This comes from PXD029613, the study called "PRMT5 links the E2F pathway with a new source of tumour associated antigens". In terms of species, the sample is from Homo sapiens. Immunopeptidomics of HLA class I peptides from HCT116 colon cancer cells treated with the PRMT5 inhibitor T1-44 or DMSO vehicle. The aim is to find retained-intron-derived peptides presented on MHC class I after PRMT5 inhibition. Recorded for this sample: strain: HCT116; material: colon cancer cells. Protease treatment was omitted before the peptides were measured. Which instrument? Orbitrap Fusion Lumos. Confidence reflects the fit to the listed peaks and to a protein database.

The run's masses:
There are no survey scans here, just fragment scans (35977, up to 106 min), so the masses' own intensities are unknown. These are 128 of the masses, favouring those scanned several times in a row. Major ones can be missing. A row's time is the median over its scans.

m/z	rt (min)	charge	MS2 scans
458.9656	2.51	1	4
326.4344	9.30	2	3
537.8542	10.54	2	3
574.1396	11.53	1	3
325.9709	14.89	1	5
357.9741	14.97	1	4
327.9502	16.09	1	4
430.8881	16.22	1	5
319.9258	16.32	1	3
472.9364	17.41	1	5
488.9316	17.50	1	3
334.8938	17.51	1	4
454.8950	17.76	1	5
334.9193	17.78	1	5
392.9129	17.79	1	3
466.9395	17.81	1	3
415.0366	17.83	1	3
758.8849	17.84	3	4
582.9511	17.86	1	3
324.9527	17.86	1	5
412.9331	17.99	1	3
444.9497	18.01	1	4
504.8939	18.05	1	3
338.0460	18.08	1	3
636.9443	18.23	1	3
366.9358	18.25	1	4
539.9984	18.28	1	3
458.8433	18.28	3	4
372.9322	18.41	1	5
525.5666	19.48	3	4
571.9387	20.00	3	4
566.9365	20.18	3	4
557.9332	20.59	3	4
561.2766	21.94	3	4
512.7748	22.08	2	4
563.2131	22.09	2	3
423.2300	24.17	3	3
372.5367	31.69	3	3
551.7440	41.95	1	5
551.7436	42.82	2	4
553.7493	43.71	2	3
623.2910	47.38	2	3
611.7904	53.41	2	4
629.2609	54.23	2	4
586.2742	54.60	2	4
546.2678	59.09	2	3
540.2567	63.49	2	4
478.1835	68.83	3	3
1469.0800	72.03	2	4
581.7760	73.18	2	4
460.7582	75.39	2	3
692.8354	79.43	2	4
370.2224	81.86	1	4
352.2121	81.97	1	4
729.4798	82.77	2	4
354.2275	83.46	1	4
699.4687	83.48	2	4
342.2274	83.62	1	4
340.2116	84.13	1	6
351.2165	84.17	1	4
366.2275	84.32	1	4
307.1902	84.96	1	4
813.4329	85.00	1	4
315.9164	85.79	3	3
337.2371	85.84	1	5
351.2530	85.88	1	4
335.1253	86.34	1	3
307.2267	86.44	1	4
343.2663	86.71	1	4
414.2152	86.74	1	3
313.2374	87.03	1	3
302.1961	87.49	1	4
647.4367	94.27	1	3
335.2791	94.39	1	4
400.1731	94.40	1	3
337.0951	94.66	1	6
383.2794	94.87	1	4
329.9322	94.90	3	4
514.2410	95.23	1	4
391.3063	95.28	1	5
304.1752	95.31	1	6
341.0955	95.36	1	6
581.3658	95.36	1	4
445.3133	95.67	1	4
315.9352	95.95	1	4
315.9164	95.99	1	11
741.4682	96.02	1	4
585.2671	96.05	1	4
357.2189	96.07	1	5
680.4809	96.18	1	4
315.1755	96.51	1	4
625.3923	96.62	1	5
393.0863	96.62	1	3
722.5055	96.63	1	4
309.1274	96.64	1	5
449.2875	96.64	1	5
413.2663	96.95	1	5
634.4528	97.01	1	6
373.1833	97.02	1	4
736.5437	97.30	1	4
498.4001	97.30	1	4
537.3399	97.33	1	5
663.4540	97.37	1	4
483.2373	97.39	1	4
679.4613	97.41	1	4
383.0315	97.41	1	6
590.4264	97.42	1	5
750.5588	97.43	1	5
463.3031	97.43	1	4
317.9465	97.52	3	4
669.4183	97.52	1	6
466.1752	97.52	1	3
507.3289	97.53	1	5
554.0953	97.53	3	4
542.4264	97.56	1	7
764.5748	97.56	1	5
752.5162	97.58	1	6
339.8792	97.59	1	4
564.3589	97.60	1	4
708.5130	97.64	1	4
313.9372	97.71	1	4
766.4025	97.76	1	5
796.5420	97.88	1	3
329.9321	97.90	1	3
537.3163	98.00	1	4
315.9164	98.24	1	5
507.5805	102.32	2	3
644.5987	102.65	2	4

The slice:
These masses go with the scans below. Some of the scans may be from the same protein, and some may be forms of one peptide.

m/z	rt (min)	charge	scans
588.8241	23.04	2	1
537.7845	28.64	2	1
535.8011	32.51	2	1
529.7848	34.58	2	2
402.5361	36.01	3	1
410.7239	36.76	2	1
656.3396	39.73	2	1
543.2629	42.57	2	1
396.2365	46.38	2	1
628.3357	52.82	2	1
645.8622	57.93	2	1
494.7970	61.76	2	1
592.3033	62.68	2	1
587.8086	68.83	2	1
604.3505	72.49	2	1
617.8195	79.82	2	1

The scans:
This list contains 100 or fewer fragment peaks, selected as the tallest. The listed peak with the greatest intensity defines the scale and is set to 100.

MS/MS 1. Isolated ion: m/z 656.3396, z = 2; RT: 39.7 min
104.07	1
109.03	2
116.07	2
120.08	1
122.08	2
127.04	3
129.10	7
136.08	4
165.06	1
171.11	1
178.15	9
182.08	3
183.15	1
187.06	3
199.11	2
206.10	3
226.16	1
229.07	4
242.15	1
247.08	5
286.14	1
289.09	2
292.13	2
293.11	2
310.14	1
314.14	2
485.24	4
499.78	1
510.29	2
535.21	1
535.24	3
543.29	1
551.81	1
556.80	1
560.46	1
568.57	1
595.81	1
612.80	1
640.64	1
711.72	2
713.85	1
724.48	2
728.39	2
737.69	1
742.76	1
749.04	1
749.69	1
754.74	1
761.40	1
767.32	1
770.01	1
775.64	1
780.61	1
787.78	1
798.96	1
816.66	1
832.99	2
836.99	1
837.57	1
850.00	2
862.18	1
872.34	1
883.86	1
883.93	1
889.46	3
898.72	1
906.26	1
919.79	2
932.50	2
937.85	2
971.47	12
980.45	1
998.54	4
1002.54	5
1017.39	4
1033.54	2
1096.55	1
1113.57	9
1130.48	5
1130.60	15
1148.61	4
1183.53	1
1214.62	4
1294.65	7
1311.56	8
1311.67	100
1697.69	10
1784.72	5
Explained peaks: 182.08 y1 +Y | 310.14 y2 +Q | 998.54 y7 | 499.78 y7 2+ | 1113.57 y8 +D | 1214.62 y9 +T | 199.11 b2 +PT | 314.14 b3 +D | 761.40 b6 +YRK | 889.46 b7 +Q | 1002.54 b8 +L | 1130.60 b9 +Q | 292.13 y2-H2O | 293.11 y2-NH3 | 1096.55 y8-NH3 | 556.80 b9-H2O 2+ | 171.11 a2 | 286.14 a3 | 1311.67 p | 136.08 immonium Y
First choice: PTDYRKQLQY
Match confidence: secure, 99%
Next best: -

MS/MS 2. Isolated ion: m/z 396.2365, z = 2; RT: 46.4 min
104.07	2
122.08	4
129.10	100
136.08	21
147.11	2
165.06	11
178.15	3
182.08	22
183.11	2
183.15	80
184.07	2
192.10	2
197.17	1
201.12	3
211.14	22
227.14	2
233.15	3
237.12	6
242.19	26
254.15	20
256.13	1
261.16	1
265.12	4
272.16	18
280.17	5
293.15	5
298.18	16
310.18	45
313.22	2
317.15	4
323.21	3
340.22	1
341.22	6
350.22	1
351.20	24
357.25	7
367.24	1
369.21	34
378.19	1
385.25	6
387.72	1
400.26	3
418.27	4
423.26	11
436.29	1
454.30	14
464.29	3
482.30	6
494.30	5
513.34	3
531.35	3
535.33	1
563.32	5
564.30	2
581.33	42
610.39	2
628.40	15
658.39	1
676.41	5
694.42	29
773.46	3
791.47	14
Explained peaks: 182.08 y1 +Y | 310.18 y2 +K | 423.26 y3 +L | 494.30 y4 +A | 581.33 y5 +S | 694.42 y6 +L | 211.14 b2 +PL | 298.18 b3 +S | 369.21 b4 +A | 482.30 b5 +L | 610.39 b6 +K | 293.15 y2-NH3 | 563.32 y5-H2O | 564.30 y5-NH3 | 676.41 y6-H2O | 280.17 b3-H2O | 351.20 b4-H2O | 464.29 b5-H2O | 183.15 a2 | 341.22 a4 | 454.30 a5 | 387.72 p-NH3 2+ | 791.47 p | 183.11 internal LS-H2O | 201.12 internal LS | 242.19 internal LK | 254.15 internal LSA-H2O | 272.16 internal LSA | 313.22 internal ALK | 385.25 internal LSAL | 400.26 internal SALK | 136.08 immonium Y
First choice: PLSALKY
Match confidence: probable, 90%
Next best: -

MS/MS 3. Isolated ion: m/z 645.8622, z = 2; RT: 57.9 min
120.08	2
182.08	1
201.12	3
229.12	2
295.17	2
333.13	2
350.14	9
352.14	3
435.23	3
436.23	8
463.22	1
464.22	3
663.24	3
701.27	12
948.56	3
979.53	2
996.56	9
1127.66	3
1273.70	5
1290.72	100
Explained peaks: 182.08 y1 +Y | 295.17 y2 +L | 948.56 y7 | 996.56 b8 | 979.53 b8-NH3 | 1290.72 p
First choice: NVERRILDLY
Match confidence: probable, 90%
Next best: -

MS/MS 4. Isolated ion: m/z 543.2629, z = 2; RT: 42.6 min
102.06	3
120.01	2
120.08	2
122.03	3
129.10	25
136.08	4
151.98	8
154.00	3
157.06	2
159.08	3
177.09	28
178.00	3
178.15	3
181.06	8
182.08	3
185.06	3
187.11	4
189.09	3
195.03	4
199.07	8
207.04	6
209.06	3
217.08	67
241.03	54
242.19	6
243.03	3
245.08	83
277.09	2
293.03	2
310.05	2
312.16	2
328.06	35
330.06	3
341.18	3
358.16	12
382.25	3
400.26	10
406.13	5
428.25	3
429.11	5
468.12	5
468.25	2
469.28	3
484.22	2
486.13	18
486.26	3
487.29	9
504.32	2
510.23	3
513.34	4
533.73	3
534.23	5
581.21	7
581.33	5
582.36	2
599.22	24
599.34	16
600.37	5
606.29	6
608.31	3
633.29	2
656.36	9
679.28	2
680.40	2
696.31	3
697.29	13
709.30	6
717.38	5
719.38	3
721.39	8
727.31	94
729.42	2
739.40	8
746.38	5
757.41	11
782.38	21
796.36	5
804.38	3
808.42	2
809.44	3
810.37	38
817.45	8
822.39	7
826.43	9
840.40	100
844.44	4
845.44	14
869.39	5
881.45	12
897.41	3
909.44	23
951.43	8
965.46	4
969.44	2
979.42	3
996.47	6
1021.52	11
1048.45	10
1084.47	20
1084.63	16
Explained peaks: 177.09 y2 +SA | 680.40 y6 | 809.44 y7 +E | 277.09 b2 +M[+15.9949]E | 406.13 b3 +E | 697.29 b5 +KY | 810.37 b6 +I | 909.44 b7 +V | 996.47 b8 +S | 159.08 y2-H2O | 633.29 b5-CH4SO | 679.28 b5-H2O | 746.38 b6-CH4SO | 845.44 b7-CH4SO | 782.38 a6 | 881.45 a7 | 102.06 immonium E | 136.08 immonium Y
First choice: M[+15.9949]EEKYIVSA
Match confidence: probable, 90%
Next best: -

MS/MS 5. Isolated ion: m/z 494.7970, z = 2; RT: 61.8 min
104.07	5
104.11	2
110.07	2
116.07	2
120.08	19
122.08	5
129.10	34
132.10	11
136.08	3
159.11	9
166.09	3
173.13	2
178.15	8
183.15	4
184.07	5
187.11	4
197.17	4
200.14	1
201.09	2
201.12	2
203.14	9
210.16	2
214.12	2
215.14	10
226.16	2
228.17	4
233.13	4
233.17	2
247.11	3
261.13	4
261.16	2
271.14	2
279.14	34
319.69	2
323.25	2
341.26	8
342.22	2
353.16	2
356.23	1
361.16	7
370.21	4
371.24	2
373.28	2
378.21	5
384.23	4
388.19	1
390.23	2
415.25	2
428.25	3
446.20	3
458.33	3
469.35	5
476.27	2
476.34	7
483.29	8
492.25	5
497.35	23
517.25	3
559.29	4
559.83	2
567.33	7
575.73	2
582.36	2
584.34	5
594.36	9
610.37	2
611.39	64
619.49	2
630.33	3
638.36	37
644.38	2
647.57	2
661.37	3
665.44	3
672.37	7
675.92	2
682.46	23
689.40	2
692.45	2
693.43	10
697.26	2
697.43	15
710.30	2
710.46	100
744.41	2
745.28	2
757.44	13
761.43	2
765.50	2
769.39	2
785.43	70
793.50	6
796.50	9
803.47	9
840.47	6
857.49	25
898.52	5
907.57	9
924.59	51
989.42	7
Explained peaks: 132.10 y1 +L | 279.14 y2 +M[+15.9949] | 378.21 y3 +V | 492.25 y4 +N | 761.43 y7 +LGV | 228.17 b2 +KV | 341.26 b3 +L | 497.35 b5 +GV | 611.39 b6 +N | 710.46 b7 +V | 857.49 b8 +M[+15.9949] | 215.14 y2-CH4SO | 261.13 y2-H2O | 428.25 y4-CH4SO | 584.34 y6-CH4SO | 697.43 y7-CH4SO | 796.50 y8-CH4SO | 210.16 b2-H2O | 323.25 b3-H2O | 594.36 b6-NH3 | 692.45 b7-H2O | 693.43 b7-NH3 | 793.50 b8-CH4SO | 840.47 b8-NH3 | 469.35 a5 | 682.46 a7 | 271.14 internal GVN | 361.16 internal NVM[+15.9949] | 370.21 internal GVNV | 384.23 internal LGVN
First choice: KVLGVNVM[+15.9949]L
Match confidence: secure, 99%
Next best: -

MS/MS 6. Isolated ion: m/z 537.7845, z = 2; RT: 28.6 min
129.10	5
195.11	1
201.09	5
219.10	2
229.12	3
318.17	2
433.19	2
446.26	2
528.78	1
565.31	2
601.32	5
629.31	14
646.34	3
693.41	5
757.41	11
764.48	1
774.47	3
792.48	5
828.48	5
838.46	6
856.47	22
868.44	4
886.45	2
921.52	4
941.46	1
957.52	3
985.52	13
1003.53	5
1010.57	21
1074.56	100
Explained peaks: 219.10 y2 +EA | 318.17 y3 +V | 446.26 y4 +K | 433.19 b3 +REM[+15.9949] | 629.31 b5 +PV | 757.41 b6 +K | 856.47 b7 +V | 985.52 b8 +E | 201.09 y2-H2O | 565.31 b5-CH4SO | 693.41 b6-CH4SO | 792.48 b7-CH4SO | 838.46 b7-H2O | 921.52 b8-CH4SO | 601.32 a5 | 828.48 a7 | 957.52 a8 | 528.78 p-H2O 2+ | 1074.56 p
First choice: REM[+15.9949]PVKVEA
Match confidence: secure, 99%
Next best: -

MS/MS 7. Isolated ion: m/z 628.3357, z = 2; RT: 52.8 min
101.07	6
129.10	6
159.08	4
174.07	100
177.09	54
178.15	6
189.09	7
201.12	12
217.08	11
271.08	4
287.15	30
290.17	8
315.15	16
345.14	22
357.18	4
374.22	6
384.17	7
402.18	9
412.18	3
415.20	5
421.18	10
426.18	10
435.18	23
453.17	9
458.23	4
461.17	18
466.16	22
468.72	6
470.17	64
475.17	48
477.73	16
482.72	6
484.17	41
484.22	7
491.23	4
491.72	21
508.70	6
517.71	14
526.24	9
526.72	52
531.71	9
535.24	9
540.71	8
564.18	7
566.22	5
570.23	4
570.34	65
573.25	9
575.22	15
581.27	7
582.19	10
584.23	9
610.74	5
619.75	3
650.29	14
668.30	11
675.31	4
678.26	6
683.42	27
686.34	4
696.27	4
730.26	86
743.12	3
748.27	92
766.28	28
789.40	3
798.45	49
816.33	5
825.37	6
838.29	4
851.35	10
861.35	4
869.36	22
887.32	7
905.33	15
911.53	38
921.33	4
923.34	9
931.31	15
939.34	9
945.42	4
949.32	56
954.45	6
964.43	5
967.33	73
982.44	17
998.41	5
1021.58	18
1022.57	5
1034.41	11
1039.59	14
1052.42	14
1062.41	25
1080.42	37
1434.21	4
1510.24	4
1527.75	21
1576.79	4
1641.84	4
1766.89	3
Explained peaks: 374.22 y3 +RQA | 570.34 y5 +PV | 683.42 y6 +L | 798.45 y7 +D | 911.53 y8 +L | 1039.59 y9 +Q | 217.08 b2 +SE | 345.14 b3 +Q | 458.23 b4 +L | 573.25 b5 +D | 686.34 b6 +L | 1021.58 y9-H2O | 1022.57 y9-NH3 | 189.09 a2 | 101.07 immonium Q
First choice: SEQLDLPVRQA
Match confidence: secure, 99%
Next best: -

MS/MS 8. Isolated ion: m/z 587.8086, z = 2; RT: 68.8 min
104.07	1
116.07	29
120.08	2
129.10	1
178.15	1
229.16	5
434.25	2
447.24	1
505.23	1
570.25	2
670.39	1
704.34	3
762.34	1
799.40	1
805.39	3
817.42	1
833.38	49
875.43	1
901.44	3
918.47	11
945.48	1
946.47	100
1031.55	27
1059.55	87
Explained peaks: 116.07 y1 +P | 229.16 y2 +L | 704.34 b6 | 833.38 b7 +E | 946.47 b8 +L | 1059.55 b9 +L | 805.39 a7 | 918.47 a8 | 1031.55 a9 | 120.08 immonium F
First choice: AEREAFELLP
Match confidence: probable, 85%
Next best: -

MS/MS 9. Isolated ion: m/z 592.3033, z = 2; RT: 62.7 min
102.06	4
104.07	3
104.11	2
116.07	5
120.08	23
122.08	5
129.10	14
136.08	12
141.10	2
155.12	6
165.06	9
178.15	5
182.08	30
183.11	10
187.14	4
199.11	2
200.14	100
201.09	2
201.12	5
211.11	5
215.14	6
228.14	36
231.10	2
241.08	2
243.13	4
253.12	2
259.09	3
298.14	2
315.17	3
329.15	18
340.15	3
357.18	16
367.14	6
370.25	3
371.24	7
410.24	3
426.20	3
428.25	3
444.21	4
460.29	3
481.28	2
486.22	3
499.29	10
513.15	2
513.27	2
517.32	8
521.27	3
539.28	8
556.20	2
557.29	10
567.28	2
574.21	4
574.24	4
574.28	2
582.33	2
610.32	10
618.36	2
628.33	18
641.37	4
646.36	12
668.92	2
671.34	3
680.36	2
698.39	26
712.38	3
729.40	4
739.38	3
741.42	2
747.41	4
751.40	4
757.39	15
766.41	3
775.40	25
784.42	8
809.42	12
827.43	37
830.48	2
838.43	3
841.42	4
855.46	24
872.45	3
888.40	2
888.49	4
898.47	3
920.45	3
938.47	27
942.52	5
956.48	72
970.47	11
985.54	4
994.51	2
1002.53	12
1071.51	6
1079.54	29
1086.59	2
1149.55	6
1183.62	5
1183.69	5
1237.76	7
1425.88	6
Explained peaks: 182.08 y1 +Y | 329.15 y2 +F | 513.27 y4 +LA | 641.37 y5 +K | 698.39 y6 +G | 827.43 y7 +E | 956.48 y8 +E | 228.14 b2 +NL | 357.18 b3 +E | 486.22 b4 +E | 671.34 b6 +GK | 784.42 b7 +L | 855.46 b8 +A | 1002.53 b9 +F | 809.42 y7-H2O | 938.47 y8-H2O | 211.11 b2-NH3 | 340.15 b3-NH3 | 766.41 b7-H2O | 838.43 b8-NH3 | 200.14 a2 | 231.10 internal EE-CO | 241.08 internal EE-H2O | 243.13 internal LE | 259.09 internal EE | 315.17 internal EGK | 370.25 internal GKLA | 428.25 internal EGKL | 444.21 internal EEGK | 460.29 internal KLAF | 102.06 immonium E | 120.08 immonium F | 136.08 immonium Y
First choice: NLEEGKLAFY
Match confidence: secure, 99%
Next best: -
Another precursor seems to contribute: LTEEFRLNY [z=2] - 215.14 b2 | 712.38 y5 | 841.42 y6 | 970.47 y7 | 1071.51 y8

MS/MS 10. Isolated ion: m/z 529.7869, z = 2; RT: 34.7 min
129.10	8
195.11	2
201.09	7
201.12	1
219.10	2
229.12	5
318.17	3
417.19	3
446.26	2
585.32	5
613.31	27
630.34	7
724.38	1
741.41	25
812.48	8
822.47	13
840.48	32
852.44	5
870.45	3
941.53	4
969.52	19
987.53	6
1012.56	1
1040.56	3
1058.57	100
Relative to scan 6, this peptide measures about 16.00 Da lighter. Recurring here: scan 6's y2, y3 and y4. Moved by the same mass: that scan's b3 to 417.19, b5 to 613.31, b6 to 741.41, b7 to 840.48, b8 to 969.52.
Explained peaks: 219.10 y2 +EA | 318.17 y3 +V | 446.26 y4 +K | 417.19 b3 +REM | 613.31 b5 +PV | 741.41 b6 +K | 840.48 b7 +V | 969.52 b8 +E | 201.09 y2-H2O | 724.38 b6-NH3 | 822.47 b7-H2O | 585.32 a5 | 812.48 a7 | 941.53 a8 | 1058.57 p | 201.12 internal VE-CO | 229.12 internal VE
First choice: REMPVKVEA
Match confidence: secure, 99%
Next best: -

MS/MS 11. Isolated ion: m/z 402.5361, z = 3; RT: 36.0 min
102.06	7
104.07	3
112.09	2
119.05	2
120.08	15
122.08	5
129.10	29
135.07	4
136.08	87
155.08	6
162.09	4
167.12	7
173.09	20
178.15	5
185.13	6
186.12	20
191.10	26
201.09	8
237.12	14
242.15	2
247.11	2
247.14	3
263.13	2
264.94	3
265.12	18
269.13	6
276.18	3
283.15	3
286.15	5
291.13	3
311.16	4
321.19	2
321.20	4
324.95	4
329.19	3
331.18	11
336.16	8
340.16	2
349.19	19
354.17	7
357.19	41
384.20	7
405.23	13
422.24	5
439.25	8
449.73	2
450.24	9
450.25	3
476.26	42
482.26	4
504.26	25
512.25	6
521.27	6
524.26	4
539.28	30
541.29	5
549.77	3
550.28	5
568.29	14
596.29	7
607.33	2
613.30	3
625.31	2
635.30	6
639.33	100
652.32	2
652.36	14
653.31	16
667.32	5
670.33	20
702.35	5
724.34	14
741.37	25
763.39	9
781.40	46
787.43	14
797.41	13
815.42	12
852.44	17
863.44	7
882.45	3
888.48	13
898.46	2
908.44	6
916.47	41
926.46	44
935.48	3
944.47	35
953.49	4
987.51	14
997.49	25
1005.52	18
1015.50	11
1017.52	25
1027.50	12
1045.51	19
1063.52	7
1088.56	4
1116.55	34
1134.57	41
Explained peaks: 191.10 y2 +TA | 354.17 y3 +Y | 482.26 y4 +K | 539.28 y5 +G | 702.35 y6 +Y | 1005.52 y8 +RF | 1134.57 y9 +E | 201.09 b2 +AE | 357.19 b3 +R | 504.26 b4 +F | 667.32 b5 +Y | 724.34 b6 +G | 852.44 b7 +K | 1015.50 b8 +Y | 1116.55 b9 +T | 336.16 y3-H2O | 521.27 y5-H2O | 987.51 y8-H2O | 340.16 b3-NH3 | 997.49 b8-H2O | 549.77 b9-H2O 2+ | 173.09 a2 | 329.19 a3 | 476.26 a4 | 639.33 a5 | 1088.56 a9 | 349.19 internal YGK | 450.24 internal GKYT | 512.25 internal YGKY | 524.26 internal RFYG | 596.29 internal ERFY | 102.06 immonium E | 112.09 immonium R-NH3 | 120.08 immonium F | 136.08 immonium Y
First choice: AERFYGKYTA
Match confidence: secure, 99%
Next best: -

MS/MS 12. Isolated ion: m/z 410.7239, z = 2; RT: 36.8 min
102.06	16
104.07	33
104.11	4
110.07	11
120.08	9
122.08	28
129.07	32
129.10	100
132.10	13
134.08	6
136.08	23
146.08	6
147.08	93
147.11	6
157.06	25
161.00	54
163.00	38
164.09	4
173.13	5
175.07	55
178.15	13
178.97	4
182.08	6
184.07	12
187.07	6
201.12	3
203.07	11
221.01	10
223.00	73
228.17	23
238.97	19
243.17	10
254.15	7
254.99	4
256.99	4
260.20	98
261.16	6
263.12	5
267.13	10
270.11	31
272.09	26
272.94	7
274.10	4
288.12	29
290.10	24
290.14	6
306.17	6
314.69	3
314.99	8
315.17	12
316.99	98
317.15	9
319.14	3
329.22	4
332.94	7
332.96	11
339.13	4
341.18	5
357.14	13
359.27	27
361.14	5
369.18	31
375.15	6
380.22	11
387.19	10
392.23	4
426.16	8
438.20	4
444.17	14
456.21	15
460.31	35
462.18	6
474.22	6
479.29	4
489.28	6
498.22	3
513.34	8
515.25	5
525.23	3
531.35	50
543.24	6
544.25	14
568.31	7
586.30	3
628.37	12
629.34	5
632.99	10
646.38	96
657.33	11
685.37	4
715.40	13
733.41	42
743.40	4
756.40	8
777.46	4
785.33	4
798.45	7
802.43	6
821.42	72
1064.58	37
Explained peaks: 132.10 y1 +I | 260.20 y2 +K | 359.27 y3 +V | 460.31 y4 +T | 531.35 y5 +A | 646.38 y6 +D | 733.41 y7 +S | 175.07 b2 +SS | 290.10 b3 +D | 361.14 b4 +A | 462.18 b5 +T | 243.17 y2-NH3 | 513.34 y5-H2O | 628.37 y6-H2O | 314.69 y6-H2O 2+ | 715.40 y7-H2O | 157.06 b2-H2O | 272.09 b3-H2O | 444.17 b5-H2O | 543.24 b6-H2O | 147.08 a2 | 270.11 internal DAT-H2O | 274.10 internal SDA | 288.12 internal DAT | 329.22 internal TVK | 375.15 internal SDAT | 387.19 internal DATV
First choice: SSDATVKI
Match confidence: secure, 99%
Next best: -

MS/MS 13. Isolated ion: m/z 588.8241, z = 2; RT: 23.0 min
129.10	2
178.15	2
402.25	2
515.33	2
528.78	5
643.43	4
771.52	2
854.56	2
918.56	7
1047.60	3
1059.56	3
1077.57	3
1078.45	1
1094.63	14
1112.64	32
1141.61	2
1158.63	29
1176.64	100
Explained peaks: 402.25 y3 +RQV | 515.33 y4 +I | 643.43 y5 +K | 771.52 y6 +K | 918.56 y7 +M[+15.9949] | 1047.60 y8 +E | 1059.56 b8 | 854.56 y7-CH4SO | 1176.64 p
First choice: EEM[+15.9949]KKIRQV
Match confidence: probable, 90%
Next best: -

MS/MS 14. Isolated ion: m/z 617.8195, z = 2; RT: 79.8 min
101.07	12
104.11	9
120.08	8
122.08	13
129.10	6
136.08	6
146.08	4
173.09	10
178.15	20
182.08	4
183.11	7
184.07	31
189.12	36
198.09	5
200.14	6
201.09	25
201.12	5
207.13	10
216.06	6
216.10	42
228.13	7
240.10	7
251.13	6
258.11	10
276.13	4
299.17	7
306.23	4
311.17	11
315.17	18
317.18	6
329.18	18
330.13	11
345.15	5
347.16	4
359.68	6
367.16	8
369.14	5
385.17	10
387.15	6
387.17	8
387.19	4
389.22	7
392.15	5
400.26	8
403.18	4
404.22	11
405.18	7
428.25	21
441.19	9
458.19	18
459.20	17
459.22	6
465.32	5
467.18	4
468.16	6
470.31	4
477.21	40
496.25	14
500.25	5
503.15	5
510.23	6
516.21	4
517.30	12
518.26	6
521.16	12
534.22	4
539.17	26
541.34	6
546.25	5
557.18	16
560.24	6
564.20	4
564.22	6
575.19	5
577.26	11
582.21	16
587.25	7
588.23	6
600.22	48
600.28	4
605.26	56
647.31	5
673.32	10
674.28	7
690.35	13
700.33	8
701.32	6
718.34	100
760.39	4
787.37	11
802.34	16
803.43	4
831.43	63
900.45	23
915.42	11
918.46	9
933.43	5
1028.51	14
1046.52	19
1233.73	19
Explained peaks: 189.12 y2 +VA | 317.18 y3 +Q | 404.22 y4 +S | 517.30 y5 +L | 201.09 b2 +AE | 330.13 b3 +E | 458.19 b4 +Q | 605.26 b5 +F | 718.34 b6 +I | 831.43 b7 +L | 918.46 b8 +S | 1046.52 b9 +Q | 299.17 y3-H2O | 387.19 y4-NH3 | 587.25 b5-H2O | 588.23 b5-NH3 | 700.33 b6-H2O | 701.32 b6-NH3 | 900.45 b8-H2O | 1028.51 b9-H2O | 173.09 a2 | 577.26 a5 | 690.35 a6 | 803.43 a7 | 311.17 internal LSQ-H2O | 315.17 internal SQV | 329.18 internal LSQ | 369.14 internal EEQ-H2O | 387.15 internal EEQ | 387.17 internal EQF-H2O | 389.22 internal QFI | 405.18 internal EQF | 428.25 internal LSQV | 518.26 internal EQFI | 534.22 internal EEQF | 101.07 immonium Q | 120.08 immonium F
First choice: AEEQFILSQVA
Match confidence: secure, 99%
Next best: -

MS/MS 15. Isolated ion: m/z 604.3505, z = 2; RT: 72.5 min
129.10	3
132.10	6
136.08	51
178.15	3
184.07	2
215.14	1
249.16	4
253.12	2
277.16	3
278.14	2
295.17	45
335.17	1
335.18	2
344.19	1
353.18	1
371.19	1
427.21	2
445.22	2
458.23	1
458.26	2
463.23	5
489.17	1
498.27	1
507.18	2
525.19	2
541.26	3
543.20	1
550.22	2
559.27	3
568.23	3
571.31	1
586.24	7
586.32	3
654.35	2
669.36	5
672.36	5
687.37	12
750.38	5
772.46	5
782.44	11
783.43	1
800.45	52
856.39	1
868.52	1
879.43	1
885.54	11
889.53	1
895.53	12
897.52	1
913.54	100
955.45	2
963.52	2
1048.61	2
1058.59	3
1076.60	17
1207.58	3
Explained peaks: 132.10 y1 +L | 295.17 y2 +Y | 458.26 b4 | 586.32 b5 +Q | 687.37 b6 +T | 344.19 b6 2+ | 800.45 b7 +L | 913.54 b8 +I | 1076.60 b9 +Y | 277.16 y2-H2O | 669.36 b6-H2O | 335.18 b6-H2O 2+ | 782.44 b7-H2O | 783.43 b7-NH3 | 895.53 b8-H2O | 1058.59 b9-H2O | 772.46 a7 | 885.54 a8 | 1048.61 a9 | 215.14 internal LT | 458.23 internal LTDQ | 136.08 immonium Y
First choice: KLTDQTLIYL
Match confidence: secure, 99%
Next best: -

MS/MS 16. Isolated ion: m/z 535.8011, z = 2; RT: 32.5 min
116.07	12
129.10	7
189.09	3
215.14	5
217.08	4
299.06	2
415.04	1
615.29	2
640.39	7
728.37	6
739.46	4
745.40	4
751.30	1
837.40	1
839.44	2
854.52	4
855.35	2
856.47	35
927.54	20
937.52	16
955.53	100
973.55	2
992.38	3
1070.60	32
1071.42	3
Explained peaks: 116.07 y1 +P | 215.14 y2 +V | 854.52 y7 | 217.08 b2 +SE | 615.29 b5 +NQR | 728.37 b6 +L | 856.47 b7 +K | 955.53 b8 +V | 839.44 b7-NH3 | 937.52 b8-H2O | 189.09 a2 | 927.54 a8 | 1070.60 p
First choice: SENQRLKVP
Match confidence: secure, 99%
Next best: -

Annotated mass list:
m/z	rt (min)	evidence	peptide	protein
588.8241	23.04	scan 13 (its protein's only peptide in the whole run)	EEM[+15.9949]KKIRQV	CNOT7 (rests on one peptide)
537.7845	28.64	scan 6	REM[+15.9949]PVKVEA	IPO7
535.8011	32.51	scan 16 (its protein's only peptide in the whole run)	SENQRLKVP	ATF6 (rests on one peptide)
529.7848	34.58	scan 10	REMPVKVEA	IPO7
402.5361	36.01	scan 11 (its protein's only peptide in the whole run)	AERFYGKYTA	SYF2 (rests on one peptide)
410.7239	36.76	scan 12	SSDATVKI	ILF2
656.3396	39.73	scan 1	PTDYRKQLQY	VPS39
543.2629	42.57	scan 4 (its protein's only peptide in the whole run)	M[+15.9949]EEKYIVSA	HOOK3 (rests on one peptide)
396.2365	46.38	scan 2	PLSALKY	-
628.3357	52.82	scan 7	SEQLDLPVRQA	IPO7
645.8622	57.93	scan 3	NVERRILDLY	KDM5C
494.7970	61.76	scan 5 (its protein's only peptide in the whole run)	KVLGVNVM[+15.9949]L	CRABP2 (rests on one peptide)
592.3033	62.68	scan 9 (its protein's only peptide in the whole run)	NLEEGKLAFY	RNF135 (rests on one peptide)
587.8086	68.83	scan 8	AEREAFELLP	KDM5C (or a close relative)
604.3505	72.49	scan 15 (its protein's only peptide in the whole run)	KLTDQTLIYL	KDM2A (rests on one peptide)
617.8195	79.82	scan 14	AEEQFILSQVA	DCTN3

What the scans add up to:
- Scans 3 and 8: 2 peptides of Lysine-specific demethylase 5C (KDM5C, P41229). These scans cover residues 104-113 and 692-701 of its 1560 residues. 1 of the peptides could also come from a close relative.
- Scans 6, 7 and 10: 2 peptides of Importin-7 (IPO7, O95373). These scans cover residues 45-55 and 509-517 of its 1038 residues.